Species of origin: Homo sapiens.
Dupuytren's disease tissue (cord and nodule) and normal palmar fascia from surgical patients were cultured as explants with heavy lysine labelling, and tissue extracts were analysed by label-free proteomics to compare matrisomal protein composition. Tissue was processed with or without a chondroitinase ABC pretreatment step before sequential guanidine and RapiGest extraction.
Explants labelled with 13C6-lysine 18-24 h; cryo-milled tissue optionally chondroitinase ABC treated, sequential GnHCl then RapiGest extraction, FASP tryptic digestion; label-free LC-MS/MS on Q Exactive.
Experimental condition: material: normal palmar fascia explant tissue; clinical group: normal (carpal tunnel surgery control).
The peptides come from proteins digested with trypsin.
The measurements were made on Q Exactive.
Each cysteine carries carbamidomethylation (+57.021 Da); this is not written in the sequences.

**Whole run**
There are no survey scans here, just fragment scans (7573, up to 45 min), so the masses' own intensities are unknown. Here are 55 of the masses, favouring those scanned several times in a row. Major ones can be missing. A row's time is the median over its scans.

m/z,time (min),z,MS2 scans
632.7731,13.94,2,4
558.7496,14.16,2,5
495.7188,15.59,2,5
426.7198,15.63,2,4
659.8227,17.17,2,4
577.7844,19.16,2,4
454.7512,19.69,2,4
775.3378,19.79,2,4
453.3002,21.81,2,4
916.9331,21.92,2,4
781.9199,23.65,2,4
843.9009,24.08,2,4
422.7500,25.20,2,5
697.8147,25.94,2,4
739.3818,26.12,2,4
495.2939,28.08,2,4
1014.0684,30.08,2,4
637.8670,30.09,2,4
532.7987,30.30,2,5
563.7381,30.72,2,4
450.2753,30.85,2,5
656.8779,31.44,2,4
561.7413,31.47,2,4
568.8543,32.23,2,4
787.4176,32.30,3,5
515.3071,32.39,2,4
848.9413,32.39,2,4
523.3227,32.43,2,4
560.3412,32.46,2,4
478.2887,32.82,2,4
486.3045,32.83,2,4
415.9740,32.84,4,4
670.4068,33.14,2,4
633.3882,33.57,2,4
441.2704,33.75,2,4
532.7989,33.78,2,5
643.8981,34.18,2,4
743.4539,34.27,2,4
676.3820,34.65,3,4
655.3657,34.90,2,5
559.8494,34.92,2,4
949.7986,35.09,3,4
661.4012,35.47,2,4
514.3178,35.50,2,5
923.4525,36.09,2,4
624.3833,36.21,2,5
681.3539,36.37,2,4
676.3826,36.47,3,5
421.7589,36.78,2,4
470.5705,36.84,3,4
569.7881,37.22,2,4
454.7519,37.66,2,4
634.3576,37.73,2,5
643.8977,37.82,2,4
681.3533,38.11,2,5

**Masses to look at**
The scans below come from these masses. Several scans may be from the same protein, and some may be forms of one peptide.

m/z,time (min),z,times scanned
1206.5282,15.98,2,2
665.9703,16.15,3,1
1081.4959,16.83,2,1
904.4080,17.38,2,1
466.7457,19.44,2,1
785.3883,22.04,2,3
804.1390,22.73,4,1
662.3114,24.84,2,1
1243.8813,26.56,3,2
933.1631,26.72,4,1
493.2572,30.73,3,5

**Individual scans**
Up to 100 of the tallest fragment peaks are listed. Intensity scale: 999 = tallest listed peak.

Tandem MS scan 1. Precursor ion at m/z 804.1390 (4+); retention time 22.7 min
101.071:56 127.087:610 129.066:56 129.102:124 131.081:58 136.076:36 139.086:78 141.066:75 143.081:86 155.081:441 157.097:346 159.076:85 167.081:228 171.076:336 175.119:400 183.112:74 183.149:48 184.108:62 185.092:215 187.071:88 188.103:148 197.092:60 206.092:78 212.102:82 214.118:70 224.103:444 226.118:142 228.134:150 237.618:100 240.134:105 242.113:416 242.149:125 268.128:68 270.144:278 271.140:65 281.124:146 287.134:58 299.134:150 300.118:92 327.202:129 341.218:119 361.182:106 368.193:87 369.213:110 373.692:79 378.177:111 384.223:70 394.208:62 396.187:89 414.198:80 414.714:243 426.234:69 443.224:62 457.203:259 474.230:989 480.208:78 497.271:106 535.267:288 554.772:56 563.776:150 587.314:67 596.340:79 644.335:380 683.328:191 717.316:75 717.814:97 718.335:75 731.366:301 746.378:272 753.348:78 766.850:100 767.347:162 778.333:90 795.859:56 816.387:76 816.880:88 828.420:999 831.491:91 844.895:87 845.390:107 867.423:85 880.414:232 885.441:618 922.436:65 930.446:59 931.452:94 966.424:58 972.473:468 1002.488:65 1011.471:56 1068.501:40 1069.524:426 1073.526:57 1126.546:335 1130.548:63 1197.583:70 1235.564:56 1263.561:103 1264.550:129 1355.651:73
Peak labels: [(175.12, "y1"), (361.18, "y3"), (474.23, "y4"), (237.62, "y4++"), (587.31, "y5"), (644.34, "y6"), (731.37, "y7"), (828.42, "y8"), (414.71, "y8++"), (885.44, "y9"), (443.22, "y9++"), (972.47, "y10"), (1069.52, "y11"), (535.27, "y11++"), (1126.55, "y12"), (563.78, "y12++"), (1197.58, "y13"), (1355.65, "y15"), (155.08, "b2"), (242.11, "b3"), (299.13, "b4"), (396.19, "b5"), (778.33, "b9"), (1263.56, "b14"), (717.32, "b16++"), (766.85, "b17++"), (816.39, "b18++"), (844.90, "b19++"), (880.41, "b20++"), (287.13, "y2-NH3"), (457.20, "y4-NH3"), (867.42, "y9-H2O"), (554.77, "y12-H2O++"), (224.10, "b3-H2O"), (281.12, "b4-H2O"), (378.18, "b5-H2O"), (127.09, "a2"), (214.12, "a3"), (271.14, "a4"), (368.19, "a5"), (1235.56, "a14"), (101.07, "int. GA-CO"), (129.07, "int. GA"), (129.10, "int. GV-CO"), (131.08, "int. GT-CO"), (141.07, "int. GT-H2O"), (143.08, "int. P[Oxidation]G-CO"), (157.10, "int. GV"), (159.08, "int. GT"), (167.08, "int. PS-H2O"), (171.08, "int. P[Oxidation]G"), (185.09, "int. PS"), (187.07, "int. GE"), (226.12, "int. AGP"), (228.13, "int. VGA"), (268.13, "int. GPP[Oxidation]"), (270.14, "int. P[Oxidation]GV"), (300.12, "int. GEP[Oxidation]"), (327.20, "int. VVGA"), (369.21, "int. P[Oxidation]GVV"), (426.23, "int. P[Oxidation]GVVG"), (480.21, "int. PP[Oxidation]GPD"), (497.27, "int. P[Oxidation]GVVGA"), (717.81, "b16++ isotope"), (767.35, "b17++ isotope"), (845.39, "b19++ isotope")]
Best match: GPSGPP[Oxidation]GPDGNKGEP[Oxidation]GVVGAVGTAGPSGPSGLP[Oxidation]GER (prob. 65%); anything else (prob. 35%)
Source protein: Collagen alpha-2(I) chain (COL1A2, P08123), if the peptide is right

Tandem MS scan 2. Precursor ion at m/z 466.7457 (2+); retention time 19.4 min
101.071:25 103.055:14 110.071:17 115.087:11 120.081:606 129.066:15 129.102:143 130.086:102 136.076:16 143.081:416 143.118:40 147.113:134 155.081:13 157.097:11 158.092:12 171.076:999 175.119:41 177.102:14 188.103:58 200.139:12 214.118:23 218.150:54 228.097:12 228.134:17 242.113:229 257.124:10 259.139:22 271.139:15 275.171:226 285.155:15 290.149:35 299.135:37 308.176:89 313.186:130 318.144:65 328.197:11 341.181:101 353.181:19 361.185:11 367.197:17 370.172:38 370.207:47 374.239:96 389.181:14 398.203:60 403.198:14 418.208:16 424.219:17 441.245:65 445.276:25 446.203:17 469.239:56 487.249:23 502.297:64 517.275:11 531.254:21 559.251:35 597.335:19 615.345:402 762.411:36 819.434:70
Peak labels: -
Best match: unknown

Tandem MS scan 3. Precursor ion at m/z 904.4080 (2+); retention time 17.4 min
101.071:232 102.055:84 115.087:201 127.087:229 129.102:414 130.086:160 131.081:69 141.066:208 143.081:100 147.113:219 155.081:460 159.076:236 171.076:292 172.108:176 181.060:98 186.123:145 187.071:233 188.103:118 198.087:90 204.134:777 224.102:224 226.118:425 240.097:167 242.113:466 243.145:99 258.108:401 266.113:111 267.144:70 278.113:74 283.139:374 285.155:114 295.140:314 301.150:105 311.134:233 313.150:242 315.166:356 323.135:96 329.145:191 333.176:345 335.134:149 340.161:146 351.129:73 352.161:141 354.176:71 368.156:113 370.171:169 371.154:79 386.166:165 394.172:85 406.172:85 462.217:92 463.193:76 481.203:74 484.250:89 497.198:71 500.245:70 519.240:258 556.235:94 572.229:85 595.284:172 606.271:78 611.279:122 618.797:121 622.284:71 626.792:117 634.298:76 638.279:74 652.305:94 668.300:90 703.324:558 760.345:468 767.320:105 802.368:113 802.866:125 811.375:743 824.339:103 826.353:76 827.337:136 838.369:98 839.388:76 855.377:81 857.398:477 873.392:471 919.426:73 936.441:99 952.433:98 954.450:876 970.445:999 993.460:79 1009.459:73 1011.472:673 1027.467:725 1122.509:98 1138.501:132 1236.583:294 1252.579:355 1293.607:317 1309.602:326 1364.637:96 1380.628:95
Peak labels: [(147.11, "y1"), (204.13, "y2"), (333.18, "y3"), (462.22, "y4"), (519.24, "y5"), (606.27, "y6"), (703.32, "y7"), (760.35, "y8"), (873.39, "y9"), (970.45, "y10"), (1027.47, "y11"), (1252.58, "y13"), (626.79, "y13++"), (1309.60, "y14"), (1380.63, "y15"), (811.38, "y18++"), (187.07, "b2"), (556.24, "b7"), (838.37, "b10"), (129.10, "y1-H2O"), (130.09, "y1-NH3"), (186.12, "y2-H2O"), (315.17, "y3-H2O"), (855.38, "y9-H2O"), (952.43, "y10-H2O"), (1009.46, "y11-H2O"), (1138.50, "y12-NH3"), (802.37, "y18-H2O++"), (802.87, "y18-NH3++"), (266.11, "b3-H2O"), (323.14, "b4-H2O"), (481.20, "b6-H2O"), (159.08, "a2"), (127.09, "int. PG-CO"), (143.08, "int. P[Oxidation]G-CO"), (155.08, "int. PG"), (171.08, "int. P[Oxidation]G"), (224.10, "int. PGS-H2O"), (226.12, "int. PQ"), (242.11, "int. PGS"), (283.14, "int. GPQ"), (313.15, "int. PGSA"), (340.16, "int. GPQG"), (354.18, "int. AGPQ"), (370.17, "int. PGSAG"), (371.15, "int. EPGS"), (101.07, "Q immonium"), (102.06, "E immonium")]
Best match: GEPGSAGPQGPP[Oxidation]GPSGEEGK (prob. 65%); GEPGSAGPQGP[Oxidation]PGPSGEEGK (prob. 5%); anything else (prob. 30%)
Source protein: Collagen alpha-2(I) chain (COL1A2, P08123), if the peptide is right

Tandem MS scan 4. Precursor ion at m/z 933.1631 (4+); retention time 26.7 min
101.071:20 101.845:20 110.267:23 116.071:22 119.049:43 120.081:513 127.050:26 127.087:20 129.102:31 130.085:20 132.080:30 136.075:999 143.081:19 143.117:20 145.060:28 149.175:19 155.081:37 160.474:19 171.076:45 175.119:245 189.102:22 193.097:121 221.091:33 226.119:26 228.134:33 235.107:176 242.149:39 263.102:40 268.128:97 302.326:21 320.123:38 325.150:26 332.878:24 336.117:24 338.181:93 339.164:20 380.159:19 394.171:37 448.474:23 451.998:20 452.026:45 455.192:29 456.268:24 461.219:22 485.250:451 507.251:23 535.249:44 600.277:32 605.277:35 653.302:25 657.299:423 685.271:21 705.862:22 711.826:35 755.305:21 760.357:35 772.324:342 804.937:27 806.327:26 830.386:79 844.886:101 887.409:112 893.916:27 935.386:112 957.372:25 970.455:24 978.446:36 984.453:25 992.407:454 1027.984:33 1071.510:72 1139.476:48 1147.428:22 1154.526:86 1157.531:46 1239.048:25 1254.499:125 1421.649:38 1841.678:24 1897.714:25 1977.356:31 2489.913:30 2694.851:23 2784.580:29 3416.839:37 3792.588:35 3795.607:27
Peak labels: [(175.12, "y1"), (338.18, "y2"), (485.25, "y3"), (600.28, "y4"), (657.30, "y5"), (772.32, "y6"), (935.39, "y7"), (992.41, "y8"), (1139.48, "y9"), (1254.50, "y10"), (155.08, "b2"), (605.28, "b6"), (830.39, "b9"), (887.41, "b10"), (984.45, "b11"), (1154.53, "b13"), (1421.65, "b16"), (844.89, "b19++"), (978.45, "b22++"), (1027.98, "b23++"), (1071.51, "b24++"), (755.31, "y6-NH3"), (127.09, "a2"), (127.05, "int. SG-H2O"), (143.08, "int. P[Oxidation]G-CO"), (145.06, "int. SG"), (171.08, "int. P[Oxidation]G"), (193.10, "int. GY-CO"), (221.09, "int. GY"), (226.12, "int. PQ"), (235.11, "int. DF-CO"), (263.10, "int. DF"), (268.13, "int. GPP[Oxidation]"), (320.12, "int. DFG"), (325.15, "int. GPP[Oxidation]G"), (336.12, "int. GYD"), (339.16, "int. AGPP[Oxidation]"), (535.25, "int. PP[Oxidation]GPP[Oxidation]G"), (101.07, "Q immonium"), (120.08, "F immonium"), (136.08, "Y immonium")]
Best match: GPQGHQGPAGPP[Oxidation]GPP[Oxidation]GP[Oxidation]PGP[Oxidation]PGVSGGGYDFGYDGDFYR (prob. 20%); GPQGHQGPAGPP[Oxidation]GP[Oxidation]PGPP[Oxidation]GP[Oxidation]PGVSGGGYDFGYDGDFYR (prob. 20%); GPQGHQGPAGPP[Oxidation]GP[Oxidation]PGP[Oxidation]PGPP[Oxidation]GVSGGGYDFGYDGDFYR (prob. 20%); anything else (prob. 40%)
Source protein: Collagen alpha-2(I) chain (COL1A2, P08123), if the peptide is right

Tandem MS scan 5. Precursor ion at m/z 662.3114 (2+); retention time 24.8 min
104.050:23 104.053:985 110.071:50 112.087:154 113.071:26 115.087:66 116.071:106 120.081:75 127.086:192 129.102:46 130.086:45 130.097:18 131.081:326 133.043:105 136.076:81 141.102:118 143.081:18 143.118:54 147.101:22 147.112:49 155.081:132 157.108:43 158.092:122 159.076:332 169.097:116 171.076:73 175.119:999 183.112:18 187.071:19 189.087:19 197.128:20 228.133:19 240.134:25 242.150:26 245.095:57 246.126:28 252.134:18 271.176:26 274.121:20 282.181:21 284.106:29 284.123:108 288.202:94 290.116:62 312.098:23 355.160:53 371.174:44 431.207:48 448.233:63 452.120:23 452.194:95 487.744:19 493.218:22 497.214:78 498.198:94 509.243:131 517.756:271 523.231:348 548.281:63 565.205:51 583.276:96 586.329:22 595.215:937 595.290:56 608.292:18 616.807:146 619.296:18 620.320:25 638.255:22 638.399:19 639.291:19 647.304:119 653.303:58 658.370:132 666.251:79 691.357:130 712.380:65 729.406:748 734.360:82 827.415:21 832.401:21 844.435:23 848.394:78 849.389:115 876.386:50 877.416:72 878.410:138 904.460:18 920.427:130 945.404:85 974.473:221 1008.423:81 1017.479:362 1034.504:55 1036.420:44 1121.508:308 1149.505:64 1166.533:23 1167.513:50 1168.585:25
Peak labels: [(175.12, "y1"), (288.20, "y2"), (448.23, "y3"), (658.37, "y5"), (729.41, "y6"), (1034.50, "y9"), (517.76, "y9++"), (583.28, "y10++"), (159.08, "b2"), (290.12, "b3"), (595.22, "b6"), (666.25, "b7"), (876.39, "b9"), (1036.42, "b10"), (1149.51, "b11"), (157.11, "y1-H2O"), (158.09, "y1-NH3"), (271.18, "y2-NH3"), (431.21, "y3-NH3"), (712.38, "y6-NH3"), (849.39, "y7-NH3"), (920.43, "y8-NH3"), (1017.48, "y9-NH3"), (509.24, "y9-NH3++"), (131.08, "a2"), (638.26, "a7"), (848.39, "a9"), (1008.42, "a10"), (1121.51, "a11"), (653.30, "p-H2O++"), (141.10, "int. PA-CO"), (169.10, "int. PA"), (246.13, "int. LC-CO"), (274.12, "int. LC"), (282.18, "int. APL"), (371.17, "int. PLC"), (104.05, "M immonium"), (112.09, "R-NH3 immonium"), (133.04, "C(cam) immonium")]
Best match: SAMPADAPLCLR, carrying a sodium ion in place of a proton (+21.982 Da) at an undetermined site (prob. 90%)
Source protein: Fibromodulin (FMOD, Q06828)

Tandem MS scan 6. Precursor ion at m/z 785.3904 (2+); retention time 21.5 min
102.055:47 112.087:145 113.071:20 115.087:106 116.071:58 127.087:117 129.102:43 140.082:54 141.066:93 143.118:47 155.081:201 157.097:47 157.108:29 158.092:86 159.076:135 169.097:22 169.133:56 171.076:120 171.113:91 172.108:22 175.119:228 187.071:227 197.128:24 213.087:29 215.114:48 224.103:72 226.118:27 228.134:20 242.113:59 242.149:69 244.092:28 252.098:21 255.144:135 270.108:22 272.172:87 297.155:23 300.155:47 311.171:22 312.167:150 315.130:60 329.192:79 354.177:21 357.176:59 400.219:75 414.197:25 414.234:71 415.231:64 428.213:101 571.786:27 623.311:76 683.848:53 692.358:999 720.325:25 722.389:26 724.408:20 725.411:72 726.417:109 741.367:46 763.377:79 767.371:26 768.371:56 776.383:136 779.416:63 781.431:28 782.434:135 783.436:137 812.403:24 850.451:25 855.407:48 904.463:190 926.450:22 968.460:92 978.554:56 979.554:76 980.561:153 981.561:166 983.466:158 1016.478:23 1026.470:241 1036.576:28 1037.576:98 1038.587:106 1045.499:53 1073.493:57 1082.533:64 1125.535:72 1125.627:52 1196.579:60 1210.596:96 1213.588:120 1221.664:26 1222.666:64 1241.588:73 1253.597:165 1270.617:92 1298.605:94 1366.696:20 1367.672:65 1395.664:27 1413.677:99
Peak labels: -
Best match: unidentified

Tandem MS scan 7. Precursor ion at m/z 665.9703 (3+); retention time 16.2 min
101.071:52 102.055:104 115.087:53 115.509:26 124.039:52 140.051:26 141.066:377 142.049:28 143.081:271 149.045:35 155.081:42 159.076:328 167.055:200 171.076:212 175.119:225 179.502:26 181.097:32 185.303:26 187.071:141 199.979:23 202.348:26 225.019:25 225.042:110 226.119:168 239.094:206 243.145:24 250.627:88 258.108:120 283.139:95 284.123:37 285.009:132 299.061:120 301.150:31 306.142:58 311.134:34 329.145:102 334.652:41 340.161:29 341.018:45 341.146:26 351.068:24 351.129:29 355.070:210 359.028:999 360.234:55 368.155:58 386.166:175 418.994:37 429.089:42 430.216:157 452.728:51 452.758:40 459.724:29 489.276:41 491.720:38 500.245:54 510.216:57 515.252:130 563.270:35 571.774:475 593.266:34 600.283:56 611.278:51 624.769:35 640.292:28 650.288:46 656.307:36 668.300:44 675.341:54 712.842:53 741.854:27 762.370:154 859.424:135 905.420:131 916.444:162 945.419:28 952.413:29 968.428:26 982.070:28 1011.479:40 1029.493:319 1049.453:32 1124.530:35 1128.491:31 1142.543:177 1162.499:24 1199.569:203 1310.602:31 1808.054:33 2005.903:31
Peak labels: [(175.12, "y1"), (360.23, "y3"), (489.28, "y4"), (675.34, "y6"), (762.37, "y7"), (859.42, "y8"), (430.22, "y8++"), (916.44, "y9"), (1029.49, "y10"), (515.25, "y10++"), (1142.54, "y11"), (571.77, "y11++"), (1199.57, "y12"), (600.28, "y12++"), (712.84, "y14++"), (905.42, "y19++"), (187.07, "b2"), (301.15, "y5-NH3++"), (1011.48, "y10-H2O"), (1124.53, "y11-H2O"), (1310.60, "y13-NH3"), (159.08, "a2"), (226.12, "int. AGP"), (258.11, "int. P[Oxidation]GS"), (283.14, "int. GPQ"), (284.12, "int. GP[Oxidation]P[Oxidation]"), (329.15, "int. P[Oxidation]GSA"), (340.16, "int. GPQG"), (341.15, "int. GP[Oxidation]P[Oxidation]G"), (386.17, "int. P[Oxidation]GSAG"), (101.07, "Q immonium"), (102.06, "E immonium")]
Best match: GEP[Oxidation]GSAGPQGP[Oxidation]P[Oxidation]GPSGEEGKR (prob. 60%); anything else (prob. 40%)
Source protein: Collagen alpha-2(I) chain (COL1A2, P08123), if the peptide is right

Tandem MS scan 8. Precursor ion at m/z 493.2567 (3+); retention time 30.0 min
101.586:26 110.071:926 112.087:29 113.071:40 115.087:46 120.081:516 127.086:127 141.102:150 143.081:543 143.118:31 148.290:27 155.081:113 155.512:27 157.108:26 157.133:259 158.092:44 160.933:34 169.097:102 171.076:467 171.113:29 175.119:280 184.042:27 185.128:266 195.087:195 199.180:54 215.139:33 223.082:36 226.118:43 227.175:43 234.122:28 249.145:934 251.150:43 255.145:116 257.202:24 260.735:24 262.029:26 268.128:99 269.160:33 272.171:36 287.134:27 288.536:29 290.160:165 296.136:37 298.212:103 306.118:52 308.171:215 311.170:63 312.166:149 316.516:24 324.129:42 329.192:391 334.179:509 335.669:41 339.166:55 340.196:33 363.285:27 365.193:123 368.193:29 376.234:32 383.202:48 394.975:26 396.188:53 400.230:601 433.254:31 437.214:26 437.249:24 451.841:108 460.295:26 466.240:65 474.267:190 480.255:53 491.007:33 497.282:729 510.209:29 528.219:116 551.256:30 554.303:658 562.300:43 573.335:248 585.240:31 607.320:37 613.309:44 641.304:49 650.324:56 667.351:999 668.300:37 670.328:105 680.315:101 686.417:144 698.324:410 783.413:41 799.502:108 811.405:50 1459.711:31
Peak labels: [(175.12, "y1"), (272.17, "y2"), (329.19, "y3"), (400.23, "y4"), (497.28, "y5"), (249.15, "y5++"), (554.30, "y6"), (667.35, "y7"), (334.18, "y7++"), (171.11, "b2"), (308.17, "b3"), (365.19, "b4"), (641.30, "b6"), (698.32, "b7"), (811.41, "b8"), (157.11, "y1-H2O"), (158.09, "y1-NH3"), (255.15, "y2-NH3"), (312.17, "y3-NH3"), (383.20, "y4-NH3"), (480.26, "y5-NH3"), (650.32, "y7-NH3"), (290.16, "b3-H2O"), (680.32, "b7-H2O"), (143.12, "a2"), (613.31, "a6"), (670.33, "a7"), (783.41, "a8"), (127.09, "int. GP-CO"), (141.10, "int. PA-CO"), (143.08, "int. P[Oxidation]G-CO"), (155.08, "int. GP"), (169.10, "int. PA"), (171.08, "int. P[Oxidation]G"), (195.09, "int. HG"), (226.12, "int. GPA"), (251.15, "int. LH"), (268.13, "int. P[Oxidation]GP"), (306.12, "int. HGE-H2O"), (324.13, "int. HGE"), (339.17, "int. P[Oxidation]GPA"), (396.19, "int. P[Oxidation]GPAG"), (437.21, "int. LHGE"), (110.07, "H immonium"), (112.09, "R-NH3 immonium"), (120.08, "F immonium")]
Best match: GLHGEFGLP[Oxidation]GPAGPR (prob. 90%)
Source protein: Collagen alpha-2(I) chain (COL1A2, P08123)

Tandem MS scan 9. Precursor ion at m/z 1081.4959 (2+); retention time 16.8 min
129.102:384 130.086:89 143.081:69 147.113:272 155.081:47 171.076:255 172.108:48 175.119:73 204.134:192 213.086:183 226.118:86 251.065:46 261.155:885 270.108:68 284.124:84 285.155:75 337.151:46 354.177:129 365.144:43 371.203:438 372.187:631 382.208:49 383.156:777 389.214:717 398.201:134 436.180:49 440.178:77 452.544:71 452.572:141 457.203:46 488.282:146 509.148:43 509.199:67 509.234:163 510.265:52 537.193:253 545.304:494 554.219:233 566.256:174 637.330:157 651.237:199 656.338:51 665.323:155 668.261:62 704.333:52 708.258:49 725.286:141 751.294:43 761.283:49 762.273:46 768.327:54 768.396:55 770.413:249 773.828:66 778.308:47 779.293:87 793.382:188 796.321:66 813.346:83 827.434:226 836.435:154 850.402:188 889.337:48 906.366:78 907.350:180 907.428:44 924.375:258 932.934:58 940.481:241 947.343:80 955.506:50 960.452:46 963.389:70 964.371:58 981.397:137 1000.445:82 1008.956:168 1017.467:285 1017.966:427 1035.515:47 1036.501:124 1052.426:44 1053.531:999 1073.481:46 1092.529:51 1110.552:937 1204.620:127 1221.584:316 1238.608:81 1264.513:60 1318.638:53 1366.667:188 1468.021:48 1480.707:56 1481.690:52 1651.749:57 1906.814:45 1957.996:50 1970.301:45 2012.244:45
Peak labels: [(147.11, "y1"), (204.13, "y2"), (261.16, "y3"), (389.21, "y4"), (488.28, "y5"), (545.30, "y6"), (770.41, "y8"), (827.43, "y9"), (940.48, "y10"), (1053.53, "y11"), (1110.55, "y12"), (1238.61, "y13"), (1366.67, "y15"), (1480.71, "y16"), (1017.47, "y22++"), (796.32, "b9"), (924.38, "b11"), (129.10, "y1-H2O"), (130.09, "y1-NH3"), (371.20, "y4-H2O"), (372.19, "y4-NH3"), (656.34, "y7-NH3"), (1036.50, "y11-NH3"), (1221.58, "y13-NH3"), (1008.96, "y22-NH3++"), (778.31, "b9-H2O"), (779.29, "b9-NH3"), (906.37, "b11-H2O"), (907.35, "b11-NH3"), (768.33, "a9"), (143.08, "int. P[Oxidation]G-CO"), (155.08, "int. GP"), (171.08, "int. P[Oxidation]G"), (213.09, "int. PD"), (226.12, "int. PQ"), (270.11, "int. GPD"), (284.12, "int. GP[Oxidation]P[Oxidation]"), (285.16, "int. QGV"), (382.21, "int. PQGV"), (383.16, "int. P[Oxidation]GPD"), (440.18, "int. P[Oxidation]GPDG"), (509.23, "int. P[Oxidation]P[Oxidation]GPQ"), (510.27, "int. PQGVQ"), (554.22, "int. P[Oxidation]GPDGN"), (566.26, "int. P[Oxidation]P[Oxidation]GPQG"), (1017.97, "y22++ isotope")]
Best match: GAP[Oxidation]GPDGNNGAQGP[Oxidation]P[Oxidation]GPQGVQGGK (prob. 55%); GAPGP[Oxidation]DGNNGAQGP[Oxidation]P[Oxidation]GPQGVQGGK (prob. 15%); anything else (prob. 30%)
Source protein: Collagen alpha-2(I) chain (COL1A2, P08123), if the peptide is right

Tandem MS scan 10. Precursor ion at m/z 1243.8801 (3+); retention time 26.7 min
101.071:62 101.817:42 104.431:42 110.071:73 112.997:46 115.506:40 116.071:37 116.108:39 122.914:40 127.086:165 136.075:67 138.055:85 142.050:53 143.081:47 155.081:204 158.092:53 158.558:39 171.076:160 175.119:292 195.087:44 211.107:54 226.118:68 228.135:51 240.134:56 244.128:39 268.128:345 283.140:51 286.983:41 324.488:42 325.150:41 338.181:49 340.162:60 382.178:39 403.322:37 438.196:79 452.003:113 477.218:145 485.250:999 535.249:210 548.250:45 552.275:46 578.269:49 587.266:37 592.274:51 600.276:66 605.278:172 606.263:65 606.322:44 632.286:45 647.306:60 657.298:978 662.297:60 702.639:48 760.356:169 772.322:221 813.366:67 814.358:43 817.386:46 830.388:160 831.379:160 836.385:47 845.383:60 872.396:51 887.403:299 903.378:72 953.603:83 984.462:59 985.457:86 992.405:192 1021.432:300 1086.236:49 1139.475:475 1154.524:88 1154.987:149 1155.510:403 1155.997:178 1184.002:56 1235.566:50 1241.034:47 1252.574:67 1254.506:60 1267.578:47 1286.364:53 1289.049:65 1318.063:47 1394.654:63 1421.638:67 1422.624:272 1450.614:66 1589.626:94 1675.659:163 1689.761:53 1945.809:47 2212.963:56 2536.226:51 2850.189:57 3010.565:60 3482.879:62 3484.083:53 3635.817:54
Peak labels: [(175.12, "y1"), (338.18, "y2"), (485.25, "y3"), (600.28, "y4"), (657.30, "y5"), (772.32, "y6"), (992.41, "y8"), (1139.48, "y9"), (1254.51, "y10"), (1675.66, "y15"), (1021.43, "y19++"), (1154.99, "y22++"), (1450.61, "y29++"), (155.08, "b2"), (283.14, "b3"), (340.16, "b4"), (477.22, "b5"), (605.28, "b6"), (662.30, "b7"), (830.39, "b9"), (887.40, "b10"), (984.46, "b11"), (1154.52, "b13"), (1267.58, "b14"), (1421.64, "b16"), (158.09, "y1-NH3"), (587.27, "b6-H2O"), (813.37, "b9-NH3"), (836.39, "b19-NH3++"), (127.09, "a2"), (143.08, "int. P[Oxidation]G-CO"), (171.08, "int. P[Oxidation]G"), (195.09, "int. GH"), (211.11, "int. PP[Oxidation]"), (226.12, "int. PQ"), (244.13, "int. GVS"), (268.13, "int. GPP[Oxidation]"), (325.15, "int. GPP[Oxidation]G"), (438.20, "int. P[Oxidation]GP[Oxidation]PG"), (535.25, "int. PP[Oxidation]GP[Oxidation]PG"), (101.07, "Q immonium"), (110.07, "H immonium"), (136.08, "Y immonium")]
Best match: GPQGHQGPAGPP[Oxidation]GP[Oxidation]PGPP[Oxidation]GP[Oxidation]PGVSGGGYDFGYDGDFYR (prob. 30%); GPQGHQGPAGPP[Oxidation]GP[Oxidation]PGP[Oxidation]PGPP[Oxidation]GVSGGGYDFGYDGDFYR (prob. 30%); anything else (prob. 40%)
Source protein: Collagen alpha-2(I) chain (COL1A2, P08123), if the peptide is right

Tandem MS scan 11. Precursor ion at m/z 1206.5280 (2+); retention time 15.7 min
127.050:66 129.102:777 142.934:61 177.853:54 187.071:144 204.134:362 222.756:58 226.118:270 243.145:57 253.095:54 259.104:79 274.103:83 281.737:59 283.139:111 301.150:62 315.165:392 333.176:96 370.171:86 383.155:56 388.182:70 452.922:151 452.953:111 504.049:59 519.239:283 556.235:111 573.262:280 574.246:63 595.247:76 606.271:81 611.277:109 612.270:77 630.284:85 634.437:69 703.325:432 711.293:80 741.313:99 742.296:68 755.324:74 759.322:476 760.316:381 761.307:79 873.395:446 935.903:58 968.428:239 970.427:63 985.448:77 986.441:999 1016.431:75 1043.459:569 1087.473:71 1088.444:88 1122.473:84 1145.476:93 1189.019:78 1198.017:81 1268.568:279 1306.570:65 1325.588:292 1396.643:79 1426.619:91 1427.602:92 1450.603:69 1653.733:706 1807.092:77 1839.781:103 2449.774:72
Peak labels: [(204.13, "y2"), (333.18, "y3"), (519.24, "y5"), (606.27, "y6"), (703.33, "y7"), (873.40, "y9"), (986.44, "y10"), (1043.46, "y11"), (1268.57, "y13"), (1325.59, "y14"), (1396.64, "y15"), (1653.73, "y18"), (1839.78, "y20"), (187.07, "b2"), (274.10, "b3"), (573.26, "b6"), (630.28, "b7"), (759.32, "b8"), (1016.43, "b11"), (1087.47, "b12"), (1426.62, "b16"), (129.10, "y1-H2O"), (315.17, "y3-H2O"), (968.43, "y10-H2O"), (556.24, "b6-NH3"), (612.27, "b7-H2O"), (741.31, "b8-H2O"), (742.30, "b8-NH3"), (1198.02, "p-NH3++"), (226.12, "int. PQ"), (243.15, "int. NK"), (259.10, "int. SGN"), (283.14, "int. GPQ")]
Best match: GESGNKGEP[Oxidation]GSAGPQGP[Oxidation]P[Oxidation]GPSGEEGK (prob. 70%); anything else (prob. 30%)
Source protein: Collagen alpha-2(I) chain (COL1A2, P08123), if the peptide is right

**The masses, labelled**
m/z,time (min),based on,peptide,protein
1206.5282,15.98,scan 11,GESGNKGEP[Oxidation]GSAGPQGP[Oxidation]P[Oxidation]GPSGEEGK (uncertain),"COL1A2, if the peptide is right"
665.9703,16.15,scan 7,GEP[Oxidation]GSAGPQGP[Oxidation]P[Oxidation]GPSGEEGKR (uncertain),"COL1A2, if the peptide is right"
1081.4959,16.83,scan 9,GAP[Oxidation]GPDGNNGAQGP[Oxidation]P[Oxidation]GPQGVQGGK (uncertain),"COL1A2, if the peptide is right"
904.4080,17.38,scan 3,GEPGSAGPQGPP[Oxidation]GPSGEEGK (uncertain),"COL1A2, if the peptide is right"
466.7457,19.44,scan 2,unknown,-
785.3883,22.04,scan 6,unknown,-
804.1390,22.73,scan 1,GPSGPP[Oxidation]GPDGNKGEP[Oxidation]GVVGAVGTAGPSGPSGLP[Oxidation]GER (uncertain),"COL1A2, if the peptide is right"
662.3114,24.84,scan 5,SAMPADAPLCLR with a sodium ion in place of a proton (+21.982 Da); the site is not settled,FMOD
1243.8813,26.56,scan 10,GPQGHQGPAGPP[Oxidation]GP[Oxidation]PGPP[Oxidation]GP[Oxidation]PGVSGGGYDFGYDGDFYR (only a guess),"COL1A2, if the peptide is right"
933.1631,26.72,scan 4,GPQGHQGPAGPP[Oxidation]GPP[Oxidation]GP[Oxidation]PGP[Oxidation]PGVSGGGYDFGYDGDFYR (only a guess),"COL1A2, if the peptide is right"
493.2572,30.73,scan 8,GLHGEFGLP[Oxidation]GPAGPR,COL1A2